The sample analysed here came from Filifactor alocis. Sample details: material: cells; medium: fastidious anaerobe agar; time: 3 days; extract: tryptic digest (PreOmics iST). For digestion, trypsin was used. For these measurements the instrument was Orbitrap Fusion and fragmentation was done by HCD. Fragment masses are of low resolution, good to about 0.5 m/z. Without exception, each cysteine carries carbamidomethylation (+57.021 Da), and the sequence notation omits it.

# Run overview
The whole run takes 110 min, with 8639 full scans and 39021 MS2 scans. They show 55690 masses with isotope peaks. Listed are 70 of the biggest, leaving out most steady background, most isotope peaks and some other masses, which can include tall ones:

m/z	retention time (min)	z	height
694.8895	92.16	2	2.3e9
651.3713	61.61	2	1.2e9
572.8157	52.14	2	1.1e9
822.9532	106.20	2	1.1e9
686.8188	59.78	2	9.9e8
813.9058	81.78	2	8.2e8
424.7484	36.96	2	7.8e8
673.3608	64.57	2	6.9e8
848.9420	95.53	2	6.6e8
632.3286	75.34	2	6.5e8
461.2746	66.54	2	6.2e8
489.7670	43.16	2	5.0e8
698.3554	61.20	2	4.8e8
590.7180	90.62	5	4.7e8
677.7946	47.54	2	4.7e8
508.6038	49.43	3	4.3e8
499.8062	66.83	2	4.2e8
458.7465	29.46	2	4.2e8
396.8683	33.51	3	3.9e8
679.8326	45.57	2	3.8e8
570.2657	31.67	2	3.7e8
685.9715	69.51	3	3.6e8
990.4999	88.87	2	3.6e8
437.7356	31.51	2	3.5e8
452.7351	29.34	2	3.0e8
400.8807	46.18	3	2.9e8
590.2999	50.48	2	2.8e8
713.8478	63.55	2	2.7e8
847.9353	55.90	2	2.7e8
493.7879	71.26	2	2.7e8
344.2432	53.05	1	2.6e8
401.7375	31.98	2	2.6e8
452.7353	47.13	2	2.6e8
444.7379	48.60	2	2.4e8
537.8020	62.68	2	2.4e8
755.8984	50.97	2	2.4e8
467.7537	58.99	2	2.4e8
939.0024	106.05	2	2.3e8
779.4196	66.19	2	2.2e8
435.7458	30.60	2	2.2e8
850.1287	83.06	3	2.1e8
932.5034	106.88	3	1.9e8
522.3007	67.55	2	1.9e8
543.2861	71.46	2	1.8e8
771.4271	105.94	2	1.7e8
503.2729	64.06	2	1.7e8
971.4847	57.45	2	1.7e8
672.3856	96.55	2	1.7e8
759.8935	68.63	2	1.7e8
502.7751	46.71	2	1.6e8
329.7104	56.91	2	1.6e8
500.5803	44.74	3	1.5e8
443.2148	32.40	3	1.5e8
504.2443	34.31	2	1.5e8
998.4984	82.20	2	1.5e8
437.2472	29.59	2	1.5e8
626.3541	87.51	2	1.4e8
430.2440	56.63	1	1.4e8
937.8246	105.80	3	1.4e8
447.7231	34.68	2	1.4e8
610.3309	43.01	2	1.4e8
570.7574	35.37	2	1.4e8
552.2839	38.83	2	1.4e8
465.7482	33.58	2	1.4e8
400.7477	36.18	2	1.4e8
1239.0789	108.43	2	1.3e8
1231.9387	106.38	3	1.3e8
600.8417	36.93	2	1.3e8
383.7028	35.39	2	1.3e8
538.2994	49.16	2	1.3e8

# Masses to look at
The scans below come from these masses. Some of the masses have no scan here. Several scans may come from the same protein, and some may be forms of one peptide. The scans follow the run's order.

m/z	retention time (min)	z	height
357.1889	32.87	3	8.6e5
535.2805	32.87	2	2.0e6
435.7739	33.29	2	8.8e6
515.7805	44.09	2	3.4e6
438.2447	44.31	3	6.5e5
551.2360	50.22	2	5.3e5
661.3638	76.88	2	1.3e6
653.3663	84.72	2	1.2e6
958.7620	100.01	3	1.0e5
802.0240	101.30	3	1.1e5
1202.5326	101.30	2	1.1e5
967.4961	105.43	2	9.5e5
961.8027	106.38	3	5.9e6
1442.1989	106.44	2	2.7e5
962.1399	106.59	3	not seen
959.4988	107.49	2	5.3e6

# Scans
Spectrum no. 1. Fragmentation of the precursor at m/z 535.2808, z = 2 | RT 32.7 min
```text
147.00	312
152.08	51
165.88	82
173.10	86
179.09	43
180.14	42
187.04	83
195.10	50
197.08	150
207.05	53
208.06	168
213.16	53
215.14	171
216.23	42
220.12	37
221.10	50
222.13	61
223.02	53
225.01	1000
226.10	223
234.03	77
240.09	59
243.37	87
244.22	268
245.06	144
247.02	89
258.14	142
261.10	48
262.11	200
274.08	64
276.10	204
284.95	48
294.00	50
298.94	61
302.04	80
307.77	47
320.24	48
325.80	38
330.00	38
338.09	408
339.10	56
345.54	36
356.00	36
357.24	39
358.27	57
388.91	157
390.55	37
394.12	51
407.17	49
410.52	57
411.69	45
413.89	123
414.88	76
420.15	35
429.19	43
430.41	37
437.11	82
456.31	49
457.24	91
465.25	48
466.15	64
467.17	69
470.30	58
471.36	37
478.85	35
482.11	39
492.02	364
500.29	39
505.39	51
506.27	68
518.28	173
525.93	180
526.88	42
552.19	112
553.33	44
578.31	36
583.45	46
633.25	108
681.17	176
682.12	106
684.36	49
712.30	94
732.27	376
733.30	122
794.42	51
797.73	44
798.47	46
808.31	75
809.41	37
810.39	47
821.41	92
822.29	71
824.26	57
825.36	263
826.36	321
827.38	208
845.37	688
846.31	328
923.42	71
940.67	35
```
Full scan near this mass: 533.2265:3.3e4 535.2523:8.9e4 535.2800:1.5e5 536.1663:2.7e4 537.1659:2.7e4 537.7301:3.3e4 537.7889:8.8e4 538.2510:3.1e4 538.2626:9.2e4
Fragment ions:
y(1)	147.00
y(2)	276.10
y(4)	518.28
y(5)	633.25
y(6)	732.27
y(7)	845.37
y(8)(2+)	492.02
b(2)	225.01
b(3)	338.09
b(4)	437.11
b(5)	552.19
b(6)	681.17
b(7)	794.42
b(8)	923.42
y(2)-18	258.14
b(2)-18	207.05
a(2)	197.08
b(5) isotope	553.33
y(6) isotope	733.30
y(7) isotope	846.31
First choice: SHIVDEIEK
Reliability: secure, 99%
Source protein: Pyruvate, phosphate dikinase (ppdK, D6GPQ7)

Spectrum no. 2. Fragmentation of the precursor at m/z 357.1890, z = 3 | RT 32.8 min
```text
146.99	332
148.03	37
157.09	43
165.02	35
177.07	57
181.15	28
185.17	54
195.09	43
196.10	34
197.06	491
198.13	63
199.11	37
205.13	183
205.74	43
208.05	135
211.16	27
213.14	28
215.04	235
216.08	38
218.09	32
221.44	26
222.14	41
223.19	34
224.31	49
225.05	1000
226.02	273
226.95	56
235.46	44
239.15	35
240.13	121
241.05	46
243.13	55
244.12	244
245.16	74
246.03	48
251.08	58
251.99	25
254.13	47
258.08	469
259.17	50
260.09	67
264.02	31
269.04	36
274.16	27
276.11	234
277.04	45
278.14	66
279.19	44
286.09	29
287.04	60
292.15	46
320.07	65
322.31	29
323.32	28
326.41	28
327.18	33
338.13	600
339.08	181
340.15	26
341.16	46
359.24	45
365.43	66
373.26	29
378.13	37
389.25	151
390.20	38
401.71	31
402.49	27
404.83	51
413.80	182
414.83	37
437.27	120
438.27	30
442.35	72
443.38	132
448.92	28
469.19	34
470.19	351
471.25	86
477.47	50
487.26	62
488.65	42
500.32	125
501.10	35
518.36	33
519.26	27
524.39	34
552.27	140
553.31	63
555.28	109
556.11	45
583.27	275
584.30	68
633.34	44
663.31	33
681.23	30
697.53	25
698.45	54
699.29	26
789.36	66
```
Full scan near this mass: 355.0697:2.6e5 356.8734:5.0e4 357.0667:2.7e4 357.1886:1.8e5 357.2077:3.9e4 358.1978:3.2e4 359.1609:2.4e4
Same neutral mass as scan 1, at another charge and at about the same time. Recurring here: scan 1's b(2), b(3), b(4), b(5), b(6), y(1), y(2) and y(5).
Fragment ions:
y(1)	146.99
y(2)	276.11
y(3)	389.25
y(5)	633.34
b(2)	225.05
b(3)	338.13
b(4)	437.27
b(5)	552.27
b(6)	681.23
y(2)-18	258.08
b(2)-17	208.05
a(2)	197.06
y(3) isotope	390.20
b(4) isotope	438.27
b(5) isotope	553.31
First choice: SHIVDEIEK
Reliability: secure, 99%
Source protein: Pyruvate, phosphate dikinase (ppdK, D6GPQ7)

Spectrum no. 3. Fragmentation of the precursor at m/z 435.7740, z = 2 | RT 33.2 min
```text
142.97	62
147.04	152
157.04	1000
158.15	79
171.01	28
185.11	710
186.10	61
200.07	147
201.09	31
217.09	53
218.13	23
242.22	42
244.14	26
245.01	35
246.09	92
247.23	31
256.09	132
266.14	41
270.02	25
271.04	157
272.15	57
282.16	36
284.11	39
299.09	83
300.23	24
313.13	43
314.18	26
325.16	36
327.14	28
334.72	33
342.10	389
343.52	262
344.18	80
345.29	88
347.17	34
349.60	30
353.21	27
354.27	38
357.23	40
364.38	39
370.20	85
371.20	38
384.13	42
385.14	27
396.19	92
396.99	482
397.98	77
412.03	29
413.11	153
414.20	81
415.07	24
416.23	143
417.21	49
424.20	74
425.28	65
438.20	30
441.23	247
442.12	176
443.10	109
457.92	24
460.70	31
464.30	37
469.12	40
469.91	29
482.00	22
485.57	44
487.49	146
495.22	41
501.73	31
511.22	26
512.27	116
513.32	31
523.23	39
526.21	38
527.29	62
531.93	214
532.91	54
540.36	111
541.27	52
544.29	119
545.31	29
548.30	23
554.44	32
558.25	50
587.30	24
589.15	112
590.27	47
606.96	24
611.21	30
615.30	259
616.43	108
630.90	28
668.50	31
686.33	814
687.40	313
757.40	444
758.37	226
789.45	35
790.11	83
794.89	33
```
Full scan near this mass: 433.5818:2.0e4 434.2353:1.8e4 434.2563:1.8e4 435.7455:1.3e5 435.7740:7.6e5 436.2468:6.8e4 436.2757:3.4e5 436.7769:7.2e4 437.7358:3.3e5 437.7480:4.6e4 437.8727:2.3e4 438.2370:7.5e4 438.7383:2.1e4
Fragment ions:
y(1)	147.04
y(2)	246.09
y(3)	345.29
y(4)	416.23
y(5)	544.29
y(6)	615.30
y(7)	686.33
y(8)	757.40
b(2)	185.11
b(3)	256.09
b(6)	526.21
y(5)-17	527.29
b(5)-17	438.20
a(2)	157.04
y(4) isotope	417.21
y(5) isotope	545.31
y(6) isotope	616.43
y(7) isotope	687.40
y(8) isotope	758.37
First choice: LAAAQAVVK
Reliability: secure, 99%
Source protein: Pyruvate, phosphate dikinase (ppdK, D6GPQ7)

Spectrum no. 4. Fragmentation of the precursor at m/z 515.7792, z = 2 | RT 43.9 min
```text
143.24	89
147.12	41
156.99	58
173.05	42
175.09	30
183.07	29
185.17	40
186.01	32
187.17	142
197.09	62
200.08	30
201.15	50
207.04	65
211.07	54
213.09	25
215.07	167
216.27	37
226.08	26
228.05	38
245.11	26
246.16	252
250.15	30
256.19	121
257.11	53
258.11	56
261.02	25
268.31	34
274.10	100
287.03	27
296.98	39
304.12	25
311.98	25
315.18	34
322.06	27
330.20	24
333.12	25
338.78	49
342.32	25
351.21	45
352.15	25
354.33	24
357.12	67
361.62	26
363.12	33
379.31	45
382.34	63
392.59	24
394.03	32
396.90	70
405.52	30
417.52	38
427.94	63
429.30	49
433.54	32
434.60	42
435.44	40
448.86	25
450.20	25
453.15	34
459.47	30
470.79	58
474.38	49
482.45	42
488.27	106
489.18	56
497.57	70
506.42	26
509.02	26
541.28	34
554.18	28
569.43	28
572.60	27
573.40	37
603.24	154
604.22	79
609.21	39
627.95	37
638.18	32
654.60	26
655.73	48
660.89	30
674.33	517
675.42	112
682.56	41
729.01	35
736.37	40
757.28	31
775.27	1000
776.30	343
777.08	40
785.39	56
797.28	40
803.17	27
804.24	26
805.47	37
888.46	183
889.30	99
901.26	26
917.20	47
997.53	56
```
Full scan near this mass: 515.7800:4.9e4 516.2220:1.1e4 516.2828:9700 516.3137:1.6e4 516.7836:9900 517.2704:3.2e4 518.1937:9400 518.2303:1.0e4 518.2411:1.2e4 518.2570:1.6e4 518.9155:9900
Fragment ions:
y(1)	175.09
y(2)	246.16
y(4)	488.27
y(5)	603.24
y(6)	674.33
y(7)	775.27
y(8)	888.46
b(2)	143.24
b(3)	256.19
b(4)	357.12
b(8)	785.39
y(5) isotope	604.22
y(6) isotope	675.42
y(7) isotope	776.30
y(8) isotope	889.30
First choice: AAITADEIAR
Reliability: secure, 99%
Source protein: Pyruvate, phosphate dikinase (ppdK, D6GPQ7)

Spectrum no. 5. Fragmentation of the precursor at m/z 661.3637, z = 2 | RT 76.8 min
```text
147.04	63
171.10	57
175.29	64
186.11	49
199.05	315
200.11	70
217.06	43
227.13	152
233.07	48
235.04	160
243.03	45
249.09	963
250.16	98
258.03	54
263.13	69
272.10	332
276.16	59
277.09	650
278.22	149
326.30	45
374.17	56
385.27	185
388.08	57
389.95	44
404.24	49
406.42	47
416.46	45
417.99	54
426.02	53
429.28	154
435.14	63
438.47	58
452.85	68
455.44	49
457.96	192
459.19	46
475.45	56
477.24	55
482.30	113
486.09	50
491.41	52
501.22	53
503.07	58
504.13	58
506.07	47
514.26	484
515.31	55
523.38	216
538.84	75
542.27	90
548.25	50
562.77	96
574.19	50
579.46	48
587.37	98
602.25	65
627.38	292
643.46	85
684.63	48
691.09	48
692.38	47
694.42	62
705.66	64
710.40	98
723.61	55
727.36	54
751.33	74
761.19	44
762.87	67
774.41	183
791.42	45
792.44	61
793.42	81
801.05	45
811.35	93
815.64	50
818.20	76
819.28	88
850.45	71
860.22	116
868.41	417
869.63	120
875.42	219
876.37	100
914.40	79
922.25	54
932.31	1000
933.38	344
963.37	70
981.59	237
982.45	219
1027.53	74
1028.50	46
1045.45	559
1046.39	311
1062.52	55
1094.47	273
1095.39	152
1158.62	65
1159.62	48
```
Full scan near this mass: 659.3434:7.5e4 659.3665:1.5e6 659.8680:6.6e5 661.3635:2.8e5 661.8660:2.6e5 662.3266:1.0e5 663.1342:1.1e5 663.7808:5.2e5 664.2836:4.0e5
Fragment ions:
y(2)	272.10
y(3)	385.27
y(4)	514.26
y(5)	627.38
y(6)	774.41
y(7)	875.42
y(8)	932.31
y(9)	1045.45
y(9)(2+)	523.38
y(10)	1158.62
b(2)	277.09
b(5)	548.25
y(8)-18	914.40
y(9)-18	1027.53
a(2)	249.09
b(4)-18 or y(7)-18(2+)	429.28
y(4) isotope	515.31
y(7) isotope	876.37
y(8) isotope	933.38
y(9) isotope	1046.39
y(10) isotope	1159.62
First choice: YLIGTM(ox)IEIPR
Reliability: secure, 99%
Source protein: Pyruvate, phosphate dikinase (ppdK, D6GPQ7)

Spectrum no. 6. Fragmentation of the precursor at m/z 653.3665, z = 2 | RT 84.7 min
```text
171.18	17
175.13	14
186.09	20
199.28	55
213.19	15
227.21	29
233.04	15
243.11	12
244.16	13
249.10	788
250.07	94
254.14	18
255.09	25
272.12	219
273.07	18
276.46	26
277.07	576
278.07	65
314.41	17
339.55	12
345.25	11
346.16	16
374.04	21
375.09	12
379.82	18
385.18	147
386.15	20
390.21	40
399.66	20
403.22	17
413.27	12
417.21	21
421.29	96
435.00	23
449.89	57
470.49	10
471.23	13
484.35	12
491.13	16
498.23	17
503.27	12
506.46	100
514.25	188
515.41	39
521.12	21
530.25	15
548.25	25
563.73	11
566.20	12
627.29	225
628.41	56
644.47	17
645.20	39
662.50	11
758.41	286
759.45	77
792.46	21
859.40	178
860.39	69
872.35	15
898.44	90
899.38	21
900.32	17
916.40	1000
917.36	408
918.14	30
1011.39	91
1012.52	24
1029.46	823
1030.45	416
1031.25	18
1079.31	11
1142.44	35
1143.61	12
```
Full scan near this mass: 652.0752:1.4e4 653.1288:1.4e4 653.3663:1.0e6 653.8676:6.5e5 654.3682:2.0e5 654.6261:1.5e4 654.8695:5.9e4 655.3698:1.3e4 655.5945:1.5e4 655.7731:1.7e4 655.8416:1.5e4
Compared with scan 5, the neutral mass is about 15.99 Da lighter. Recurring here: scan 5's b(2), b(5), y(2), y(3), y(4) and y(5). Moved by the same mass: scan 5's y(6) to 758.41, y(7) to 859.40, y(8) to 916.40, y(9) to 1029.46, y(10) to 1142.44.
Fragment ions:
y(2)	272.12
y(3)	385.18
y(4)	514.25
y(5)	627.29
y(6)	758.41
y(7)	859.40
y(8)	916.40
y(9)	1029.46
y(10)	1142.44
b(2)	277.07
b(3)	390.21
b(5)	548.25
b(7)	792.46
y(2)-17	255.09
y(7)-18(2+)	421.29
y(8)-18	898.44
y(9)-18(2+)	506.46
a(2)	249.10
y(3) isotope	386.15
y(5) isotope	628.41
y(6) isotope	759.45
y(7) isotope	860.39
y(8) isotope	917.36
y(9) isotope	1030.45
y(10) isotope	1143.61
First choice: YLIGTMIEIPR
Reliability: secure, 99%
Source protein: Pyruvate, phosphate dikinase (ppdK, D6GPQ7)

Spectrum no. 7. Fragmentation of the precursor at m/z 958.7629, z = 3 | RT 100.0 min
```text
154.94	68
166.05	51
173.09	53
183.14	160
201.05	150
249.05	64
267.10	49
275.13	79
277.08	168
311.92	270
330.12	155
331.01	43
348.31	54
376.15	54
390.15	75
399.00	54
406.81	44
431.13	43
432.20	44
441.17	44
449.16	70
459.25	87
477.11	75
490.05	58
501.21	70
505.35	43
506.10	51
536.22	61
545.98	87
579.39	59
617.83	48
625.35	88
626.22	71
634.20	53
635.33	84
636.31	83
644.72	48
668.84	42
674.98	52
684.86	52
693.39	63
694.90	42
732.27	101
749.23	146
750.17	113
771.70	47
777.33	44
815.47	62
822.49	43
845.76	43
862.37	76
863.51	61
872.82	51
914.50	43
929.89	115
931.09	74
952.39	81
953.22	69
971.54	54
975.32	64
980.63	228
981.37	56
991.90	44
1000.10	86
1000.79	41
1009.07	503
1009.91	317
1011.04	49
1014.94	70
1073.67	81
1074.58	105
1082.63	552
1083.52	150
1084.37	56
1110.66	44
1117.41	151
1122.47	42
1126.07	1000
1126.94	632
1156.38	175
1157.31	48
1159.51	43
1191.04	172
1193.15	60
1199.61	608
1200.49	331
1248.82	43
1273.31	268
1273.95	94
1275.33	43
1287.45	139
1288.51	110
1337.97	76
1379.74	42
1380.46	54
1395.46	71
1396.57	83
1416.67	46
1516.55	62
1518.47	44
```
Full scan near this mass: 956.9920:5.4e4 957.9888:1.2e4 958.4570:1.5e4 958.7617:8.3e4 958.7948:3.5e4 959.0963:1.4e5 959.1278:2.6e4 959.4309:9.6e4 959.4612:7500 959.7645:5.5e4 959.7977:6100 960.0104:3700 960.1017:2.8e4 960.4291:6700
Fragment ions:
y(3)	275.13
y(4)	390.15
y(5)	505.35
y(9)	952.39
y(11)	1156.38
y(12)	1287.45
y(14)	1516.55
y(15)(2+)	815.47
y(16)(2+)	872.82
y(17)(2+)	929.89
y(18)(2+)	980.63
y(19)(2+)	1009.07
y(20)(2+)	1082.63
y(21)(2+)	1126.07
y(22)(2+)	1199.61
y(23)(2+)	1273.31
b(2)	201.05
b(3)	330.12
b(4)	477.11
y(19)-18(2+)	1000.10
y(20)-18(2+)	1073.67
b(2)-18	183.14
b(3)-18	311.92
b(4)-18	459.25
a(2)	173.09
y(21)-17(2+) or y(21)-18(2+)	1117.41
y(22)-17(2+) or y(22)-18(2+)	1191.04
y(11) isotope	1157.31
y(12) isotope	1288.51
First choice: EAEFFSFGTNDLTQMGFGFSRDDAGK
Reliability: secure, 99%
Source protein: Pyruvate, phosphate dikinase (ppdK, D6GPQ7)

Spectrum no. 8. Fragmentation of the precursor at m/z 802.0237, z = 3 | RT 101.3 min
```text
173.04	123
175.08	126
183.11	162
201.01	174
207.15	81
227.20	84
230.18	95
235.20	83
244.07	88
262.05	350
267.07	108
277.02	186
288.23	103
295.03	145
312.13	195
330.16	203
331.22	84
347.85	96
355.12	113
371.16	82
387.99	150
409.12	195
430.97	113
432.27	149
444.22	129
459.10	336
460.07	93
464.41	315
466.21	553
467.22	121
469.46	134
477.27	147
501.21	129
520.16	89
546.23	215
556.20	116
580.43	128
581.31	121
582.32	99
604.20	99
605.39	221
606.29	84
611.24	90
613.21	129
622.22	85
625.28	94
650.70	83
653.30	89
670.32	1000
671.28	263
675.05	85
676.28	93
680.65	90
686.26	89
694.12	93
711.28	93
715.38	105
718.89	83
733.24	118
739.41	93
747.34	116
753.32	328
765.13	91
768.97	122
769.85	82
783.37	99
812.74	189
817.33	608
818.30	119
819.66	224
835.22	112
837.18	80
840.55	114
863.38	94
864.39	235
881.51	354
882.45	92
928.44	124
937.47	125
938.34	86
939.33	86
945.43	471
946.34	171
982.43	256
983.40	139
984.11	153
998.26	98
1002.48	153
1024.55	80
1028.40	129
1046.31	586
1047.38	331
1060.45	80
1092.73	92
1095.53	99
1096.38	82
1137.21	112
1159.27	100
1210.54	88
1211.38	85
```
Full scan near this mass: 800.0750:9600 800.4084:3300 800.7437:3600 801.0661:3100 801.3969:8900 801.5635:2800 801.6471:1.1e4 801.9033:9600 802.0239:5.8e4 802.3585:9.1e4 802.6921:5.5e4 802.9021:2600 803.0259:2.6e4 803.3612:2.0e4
Compared with scan 7, this peptide measures about 470.22 Da lighter. The peaks in common include scan 7's b(2) and b(3). Shifted by that mass, divided by the ion's charge: scan 7's y(12) to 817.33 (y(7) here), y(14) to 1046.31 (y(9) here), y(15)(2+) to 580.43 (y(10)(2+) here).
Fragment ions:
y(1)	175.08
y(2)	262.05
y(4)	466.21
y(5)	613.21
y(6)	670.32
y(7)	817.33
y(8)	945.43
y(9)	1046.31
y(10)(2+)	580.43
b(2)	201.01
b(3)	330.16
b(6)	711.28
y(2)-18	244.07
y(6)-17	653.30
y(9)-18	1028.40
b(3)-18	312.13
b(4)-18	459.10
a(2)	173.04
y(3) or y(7)(2+)	409.12
b(4)-18 isotope	460.07
y(4) isotope	467.22
y(6) isotope	671.28
y(7) isotope	818.30
y(8) isotope	946.34
y(9) isotope	1047.38
First choice: EAEFFSFGTNDLTQM(ox)GFGFSR
Reliability: secure, 99%
Source protein: Pyruvate, phosphate dikinase (ppdK, D6GPQ7)

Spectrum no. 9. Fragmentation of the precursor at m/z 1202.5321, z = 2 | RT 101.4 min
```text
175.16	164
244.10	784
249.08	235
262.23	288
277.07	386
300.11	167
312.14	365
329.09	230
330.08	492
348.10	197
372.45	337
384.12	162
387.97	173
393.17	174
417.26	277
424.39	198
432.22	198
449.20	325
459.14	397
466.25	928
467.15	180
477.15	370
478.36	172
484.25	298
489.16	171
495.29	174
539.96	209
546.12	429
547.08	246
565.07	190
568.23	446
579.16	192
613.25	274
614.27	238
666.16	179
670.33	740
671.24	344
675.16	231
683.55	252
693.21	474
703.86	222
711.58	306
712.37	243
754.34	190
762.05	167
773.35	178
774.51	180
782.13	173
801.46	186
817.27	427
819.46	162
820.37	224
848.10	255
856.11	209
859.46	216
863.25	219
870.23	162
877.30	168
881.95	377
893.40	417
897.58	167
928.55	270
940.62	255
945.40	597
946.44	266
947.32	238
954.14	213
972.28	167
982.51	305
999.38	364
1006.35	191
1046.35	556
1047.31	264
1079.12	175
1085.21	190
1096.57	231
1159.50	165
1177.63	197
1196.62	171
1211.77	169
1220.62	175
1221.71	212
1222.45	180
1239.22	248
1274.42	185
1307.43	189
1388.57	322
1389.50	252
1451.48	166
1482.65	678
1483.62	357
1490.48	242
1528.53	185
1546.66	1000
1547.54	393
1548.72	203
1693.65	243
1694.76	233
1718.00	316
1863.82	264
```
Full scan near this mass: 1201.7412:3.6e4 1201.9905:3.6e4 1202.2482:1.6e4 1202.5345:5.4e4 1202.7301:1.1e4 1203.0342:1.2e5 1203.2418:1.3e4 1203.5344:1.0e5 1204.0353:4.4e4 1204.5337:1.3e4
The same neutral mass as scan 8, at another charge and at about the same time. The peaks in common include scan 8's y(1), y(2), y(4), y(5), y(6), y(7), y(8) and y(9).
Fragment ions:
y(1)	175.16
y(2)	262.23
y(4)	466.25
y(5)	613.25
y(6)	670.33
y(7)	817.27
y(8)	945.40
y(9)	1046.35
y(10)	1159.50
y(11)	1274.42
y(12)	1388.57
y(14)	1546.66
y(15)	1693.65
b(3)	330.08
b(4)	477.15
y(2)-18	244.10
b(3)-18	312.14
b(4)-18	459.14
b(6)-18	693.21
a(4) or y(4)-17	449.20
y(4) isotope	467.15
y(6) isotope	671.24
y(8) isotope	946.44
y(9) isotope	1047.31
y(12) isotope	1389.50
y(14) isotope	1547.54
y(15) isotope	1694.76
First choice: EAEFFSFGTNDLTQM(ox)GFGFSR
Reliability: secure, 99%
Source protein: Pyruvate, phosphate dikinase (ppdK, D6GPQ7)

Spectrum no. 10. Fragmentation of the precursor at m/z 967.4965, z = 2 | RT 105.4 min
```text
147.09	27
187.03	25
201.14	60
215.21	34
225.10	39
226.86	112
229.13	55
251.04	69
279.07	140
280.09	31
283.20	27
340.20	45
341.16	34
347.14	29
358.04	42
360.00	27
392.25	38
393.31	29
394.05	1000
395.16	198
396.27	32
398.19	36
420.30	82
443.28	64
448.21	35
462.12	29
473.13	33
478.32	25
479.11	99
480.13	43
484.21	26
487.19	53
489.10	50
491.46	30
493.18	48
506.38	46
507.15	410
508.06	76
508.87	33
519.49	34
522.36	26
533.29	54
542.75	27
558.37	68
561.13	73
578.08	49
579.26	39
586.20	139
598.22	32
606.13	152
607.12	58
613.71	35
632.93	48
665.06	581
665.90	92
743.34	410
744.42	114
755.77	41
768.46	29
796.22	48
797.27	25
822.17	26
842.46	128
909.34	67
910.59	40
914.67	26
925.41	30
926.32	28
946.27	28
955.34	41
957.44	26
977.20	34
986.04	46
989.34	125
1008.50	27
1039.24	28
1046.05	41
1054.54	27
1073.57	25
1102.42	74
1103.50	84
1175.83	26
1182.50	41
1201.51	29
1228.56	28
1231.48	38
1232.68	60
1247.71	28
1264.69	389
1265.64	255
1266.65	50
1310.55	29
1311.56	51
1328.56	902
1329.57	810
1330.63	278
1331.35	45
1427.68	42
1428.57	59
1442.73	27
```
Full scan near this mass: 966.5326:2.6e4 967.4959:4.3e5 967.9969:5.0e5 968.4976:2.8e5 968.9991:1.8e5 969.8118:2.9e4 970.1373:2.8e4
Fragment ions:
y(1)	147.09
y(4)	420.30
y(5)	533.29
y(7)	743.34
y(8)	842.46
y(9)	989.34
y(10)	1102.42
y(11)	1231.48
y(12)	1328.56
y(12)(2+)	665.06
y(13)	1427.68
b(2)	279.07
b(3)	394.05
b(4)	507.15
b(5)	606.13
y(12)-18	1310.55
b(4)-18	489.10
a(2)	251.04
a(4)	479.11
b(3) isotope	395.16
b(4) isotope	508.06
b(5) isotope	607.12
y(7) isotope	744.42
y(12) isotope	1329.57
First choice: DYDLVPEIM(ox)VPLIGSEK
Reliability: secure, 99%
Source protein: Pyruvate, phosphate dikinase (ppdK, D6GPQ7)

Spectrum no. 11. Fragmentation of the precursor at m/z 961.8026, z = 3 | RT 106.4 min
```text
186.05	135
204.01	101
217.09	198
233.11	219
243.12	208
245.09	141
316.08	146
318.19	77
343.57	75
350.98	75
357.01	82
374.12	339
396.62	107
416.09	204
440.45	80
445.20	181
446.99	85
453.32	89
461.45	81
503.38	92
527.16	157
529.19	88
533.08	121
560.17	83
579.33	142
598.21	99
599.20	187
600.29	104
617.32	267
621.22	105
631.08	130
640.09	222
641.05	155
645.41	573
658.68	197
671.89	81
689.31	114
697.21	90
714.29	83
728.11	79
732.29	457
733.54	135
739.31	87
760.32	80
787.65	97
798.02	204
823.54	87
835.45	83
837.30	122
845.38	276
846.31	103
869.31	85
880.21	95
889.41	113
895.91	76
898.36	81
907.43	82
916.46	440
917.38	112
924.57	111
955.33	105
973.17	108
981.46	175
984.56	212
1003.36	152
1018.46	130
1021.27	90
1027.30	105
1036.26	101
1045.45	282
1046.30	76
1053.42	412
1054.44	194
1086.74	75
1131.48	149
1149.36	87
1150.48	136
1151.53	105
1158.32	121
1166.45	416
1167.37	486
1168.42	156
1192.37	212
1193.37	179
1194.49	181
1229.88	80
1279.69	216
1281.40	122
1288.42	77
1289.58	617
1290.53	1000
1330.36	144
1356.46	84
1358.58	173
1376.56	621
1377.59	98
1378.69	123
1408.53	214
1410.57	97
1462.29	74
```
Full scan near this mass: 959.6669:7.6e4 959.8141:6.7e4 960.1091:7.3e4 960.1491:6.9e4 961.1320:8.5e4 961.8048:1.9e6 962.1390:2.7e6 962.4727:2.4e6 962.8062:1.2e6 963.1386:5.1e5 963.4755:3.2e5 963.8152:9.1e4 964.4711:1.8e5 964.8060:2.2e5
Fragment ions:
y(2)	204.01
y(4)	374.12
y(5)(2+)	245.09
y(6)	617.32
y(7)	732.29
y(8)	845.38
y(9)	916.46
y(10)	1045.45
y(12)	1289.58
y(12)(2+)	645.41
y(13)	1376.56
y(13)(2+)	689.31
b(3)	318.19
b(6)	739.31
b(9)	1053.42
b(10)	1166.45
b(11)	1279.69
b(12)	1408.53
b(14)(2+)	798.02
b(17)(2+)	984.56
y(2)-18	186.05
y(7)-18	714.29
y(9)-18	898.36
b(2)-18	243.12
a(2)	233.11
y(9) isotope	917.38
y(10) isotope	1046.30
b(9) isotope	1054.44
y(13) isotope	1377.59
First choice: FLGEYEANEILEVSPFEAIDQDGIGK
Reliability: secure, 99%
Source protein: Pyruvate, phosphate dikinase (ppdK, D6GPQ7)

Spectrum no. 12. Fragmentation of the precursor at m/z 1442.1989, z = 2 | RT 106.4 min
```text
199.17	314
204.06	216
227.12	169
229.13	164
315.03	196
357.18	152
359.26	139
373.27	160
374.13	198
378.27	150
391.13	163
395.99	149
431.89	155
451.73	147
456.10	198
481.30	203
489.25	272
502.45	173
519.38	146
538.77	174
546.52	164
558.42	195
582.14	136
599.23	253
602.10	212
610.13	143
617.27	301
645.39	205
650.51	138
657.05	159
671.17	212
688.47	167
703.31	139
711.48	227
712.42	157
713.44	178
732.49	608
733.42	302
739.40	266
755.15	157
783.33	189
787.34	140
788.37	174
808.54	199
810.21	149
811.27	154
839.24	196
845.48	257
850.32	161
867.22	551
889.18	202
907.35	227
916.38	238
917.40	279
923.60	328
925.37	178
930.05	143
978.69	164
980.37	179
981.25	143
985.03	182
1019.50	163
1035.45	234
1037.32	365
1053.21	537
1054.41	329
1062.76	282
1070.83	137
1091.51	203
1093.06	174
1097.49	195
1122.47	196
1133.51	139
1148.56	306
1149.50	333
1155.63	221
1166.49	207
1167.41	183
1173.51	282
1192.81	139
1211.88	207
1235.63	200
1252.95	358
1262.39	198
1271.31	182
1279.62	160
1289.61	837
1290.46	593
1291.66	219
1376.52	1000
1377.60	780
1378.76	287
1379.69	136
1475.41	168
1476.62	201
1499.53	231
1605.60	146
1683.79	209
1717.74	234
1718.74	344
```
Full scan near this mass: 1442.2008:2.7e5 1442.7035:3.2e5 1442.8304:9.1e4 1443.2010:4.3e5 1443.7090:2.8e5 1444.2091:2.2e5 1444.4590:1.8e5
The same neutral mass as scan 11, at another charge and at about the same time. Shared peaks include that scan's y(2), y(4), y(6), y(7), y(8), y(9), y(12) and y(13).
Fragment ions:
y(2)	204.06
y(4)	374.13
y(5)	489.25
y(6)	617.27
y(7)	732.49
y(8)	845.48
y(9)	916.38
y(11)	1192.81
y(12)	1289.61
y(13)	1376.52
y(16)	1717.74
y(19)(2+)	1037.32
b(5)	610.13
b(6)	739.40
b(7)	810.21
b(9)	1053.21
b(10)	1166.49
b(11)	1279.62
y(4)-17	357.18
y(6)-18	599.23
b(8)-17	907.35
b(9)-18	1035.45
b(10)-18	1148.56
b(10)-17	1149.50
y(7) isotope	733.42
b(9) isotope	1054.41
b(10) isotope	1167.41
y(12) isotope	1290.46
y(13) isotope	1377.60
First choice: FLGEYEANEILEVSPFEAIDQDGIGK
Reliability: secure, 99%
Source protein: Pyruvate, phosphate dikinase (ppdK, D6GPQ7)

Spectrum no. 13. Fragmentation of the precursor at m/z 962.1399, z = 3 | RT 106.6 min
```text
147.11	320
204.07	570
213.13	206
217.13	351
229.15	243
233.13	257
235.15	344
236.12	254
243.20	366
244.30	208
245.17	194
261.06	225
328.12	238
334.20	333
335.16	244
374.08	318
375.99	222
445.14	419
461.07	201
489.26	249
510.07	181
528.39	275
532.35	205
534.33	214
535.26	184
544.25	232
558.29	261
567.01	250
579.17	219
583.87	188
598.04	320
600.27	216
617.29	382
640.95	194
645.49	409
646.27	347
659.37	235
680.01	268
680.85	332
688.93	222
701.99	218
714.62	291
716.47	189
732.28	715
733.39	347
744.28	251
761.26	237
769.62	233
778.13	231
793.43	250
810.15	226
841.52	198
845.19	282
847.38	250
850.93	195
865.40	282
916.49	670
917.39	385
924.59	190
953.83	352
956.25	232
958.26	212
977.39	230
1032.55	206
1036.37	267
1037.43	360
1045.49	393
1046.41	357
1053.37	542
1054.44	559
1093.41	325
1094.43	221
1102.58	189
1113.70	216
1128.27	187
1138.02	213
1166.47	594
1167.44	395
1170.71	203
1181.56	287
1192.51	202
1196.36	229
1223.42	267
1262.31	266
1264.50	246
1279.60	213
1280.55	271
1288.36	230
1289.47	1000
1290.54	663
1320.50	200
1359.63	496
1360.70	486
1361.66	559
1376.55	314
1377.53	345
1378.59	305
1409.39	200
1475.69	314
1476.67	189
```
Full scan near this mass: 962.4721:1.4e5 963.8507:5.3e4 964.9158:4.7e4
Fragment ions:
y(1)	147.11
y(2)	204.07
y(4)	374.08
y(5)	489.26
y(6)	617.29
y(7)	732.28
y(9)	916.49
y(10)	1045.49
y(11)	1192.51
y(12)	1289.47
y(12)(2+)	645.49
y(13)	1376.55
y(13)(2+)	688.93
y(14)	1475.69
y(19)(2+)	1037.43
y(21)(2+)	1138.02
b(2)	261.06
b(9)	1053.37
b(10)	1166.47
b(11)	1279.60
y(6)-17	600.27
b(9)-17	1036.37
a(2)	233.13
y(7) isotope	733.39
y(9) isotope	917.39
b(10) isotope	1167.44
y(12) isotope	1290.54
y(14) isotope	1476.67
First choice: FLGEYEANEILEVSPFEAIDQDGIGK picked at isotope +1
Reliability: secure, 99%
Source protein: Pyruvate, phosphate dikinase (ppdK, D6GPQ7)

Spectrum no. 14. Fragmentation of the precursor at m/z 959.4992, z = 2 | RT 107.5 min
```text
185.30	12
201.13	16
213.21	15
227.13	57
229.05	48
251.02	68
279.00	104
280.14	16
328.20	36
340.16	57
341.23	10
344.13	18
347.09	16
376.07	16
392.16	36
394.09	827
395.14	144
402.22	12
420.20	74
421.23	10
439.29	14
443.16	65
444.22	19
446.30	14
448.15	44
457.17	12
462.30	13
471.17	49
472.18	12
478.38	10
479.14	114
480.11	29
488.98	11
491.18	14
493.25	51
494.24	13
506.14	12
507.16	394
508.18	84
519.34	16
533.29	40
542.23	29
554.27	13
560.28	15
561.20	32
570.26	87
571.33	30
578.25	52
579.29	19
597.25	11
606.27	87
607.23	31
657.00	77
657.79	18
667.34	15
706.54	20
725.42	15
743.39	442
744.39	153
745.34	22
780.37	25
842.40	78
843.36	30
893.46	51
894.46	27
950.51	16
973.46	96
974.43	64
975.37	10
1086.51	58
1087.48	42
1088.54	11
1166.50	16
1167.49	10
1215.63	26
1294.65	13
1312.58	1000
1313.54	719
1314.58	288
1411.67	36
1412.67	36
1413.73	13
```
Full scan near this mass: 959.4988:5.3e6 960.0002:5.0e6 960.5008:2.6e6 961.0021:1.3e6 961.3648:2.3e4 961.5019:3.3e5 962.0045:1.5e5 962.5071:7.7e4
Against scan 10, the neutral mass is about 15.99 Da lighter. Shared peaks include scan 10's b(2), b(3), b(4), b(5), y(4), y(5), y(7) and y(8). Moved by the same mass, divided by the ion's charge: that scan's y(9) to 973.46, y(10) to 1086.51, y(11) to 1215.63, y(12) to 1312.58, y(12)(2+) to 657.00.
Fragment ions:
y(4)	420.20
y(5)	533.29
y(7)	743.39
y(8)	842.40
y(9)	973.46
y(10)	1086.51
y(11)	1215.63
y(12)	1312.58
y(12)(2+)	657.00
y(13)	1411.67
b(2)	279.00
b(3)	394.09
b(4)	507.16
b(5)	606.27
a(2)	251.02
a(4)	479.14
a(5)	578.25
b(3) isotope	395.14
y(4) isotope	421.23
b(4) isotope	508.18
b(5) isotope	607.23
y(7) isotope	744.39
y(8) isotope	843.36
y(9) isotope	974.43
y(10) isotope	1087.48
y(12) isotope	1313.54
y(13) isotope	1412.67
First choice: DYDLVPEIMVPLIGSEK
Reliability: secure, 99%
Source protein: Pyruvate, phosphate dikinase (ppdK, D6GPQ7)

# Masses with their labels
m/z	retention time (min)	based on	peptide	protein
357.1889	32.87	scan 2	SHIVDEIEK	ppdK
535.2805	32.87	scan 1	SHIVDEIEK	ppdK
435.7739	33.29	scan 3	LAAAQAVVK	ppdK
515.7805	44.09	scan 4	AAITADEIAR	ppdK
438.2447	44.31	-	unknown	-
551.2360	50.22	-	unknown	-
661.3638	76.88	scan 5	YLIGTM(ox)IEIPR	ppdK
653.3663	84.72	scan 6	YLIGTMIEIPR	ppdK
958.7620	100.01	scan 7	EAEFFSFGTNDLTQMGFGFSRDDAGK	ppdK
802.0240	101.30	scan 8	EAEFFSFGTNDLTQM(ox)GFGFSR	ppdK
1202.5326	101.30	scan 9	EAEFFSFGTNDLTQM(ox)GFGFSR	ppdK
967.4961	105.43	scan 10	DYDLVPEIM(ox)VPLIGSEK	ppdK
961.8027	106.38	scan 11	FLGEYEANEILEVSPFEAIDQDGIGK	ppdK
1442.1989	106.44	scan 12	FLGEYEANEILEVSPFEAIDQDGIGK	ppdK
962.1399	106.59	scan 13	FLGEYEANEILEVSPFEAIDQDGIGK picked at isotope +1	ppdK
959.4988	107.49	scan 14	DYDLVPEIMVPLIGSEK	ppdK

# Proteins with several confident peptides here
- Scans 1, 2, 3, 4, 5, 6, 7, 8, 9, 10, 11, 12, 13 and 14: 8 peptides of Pyruvate, phosphate dikinase (ppdK, D6GPQ7). These scans cover residues 695-711, 718-726, 737-809 and 863-871 of its 873 residues.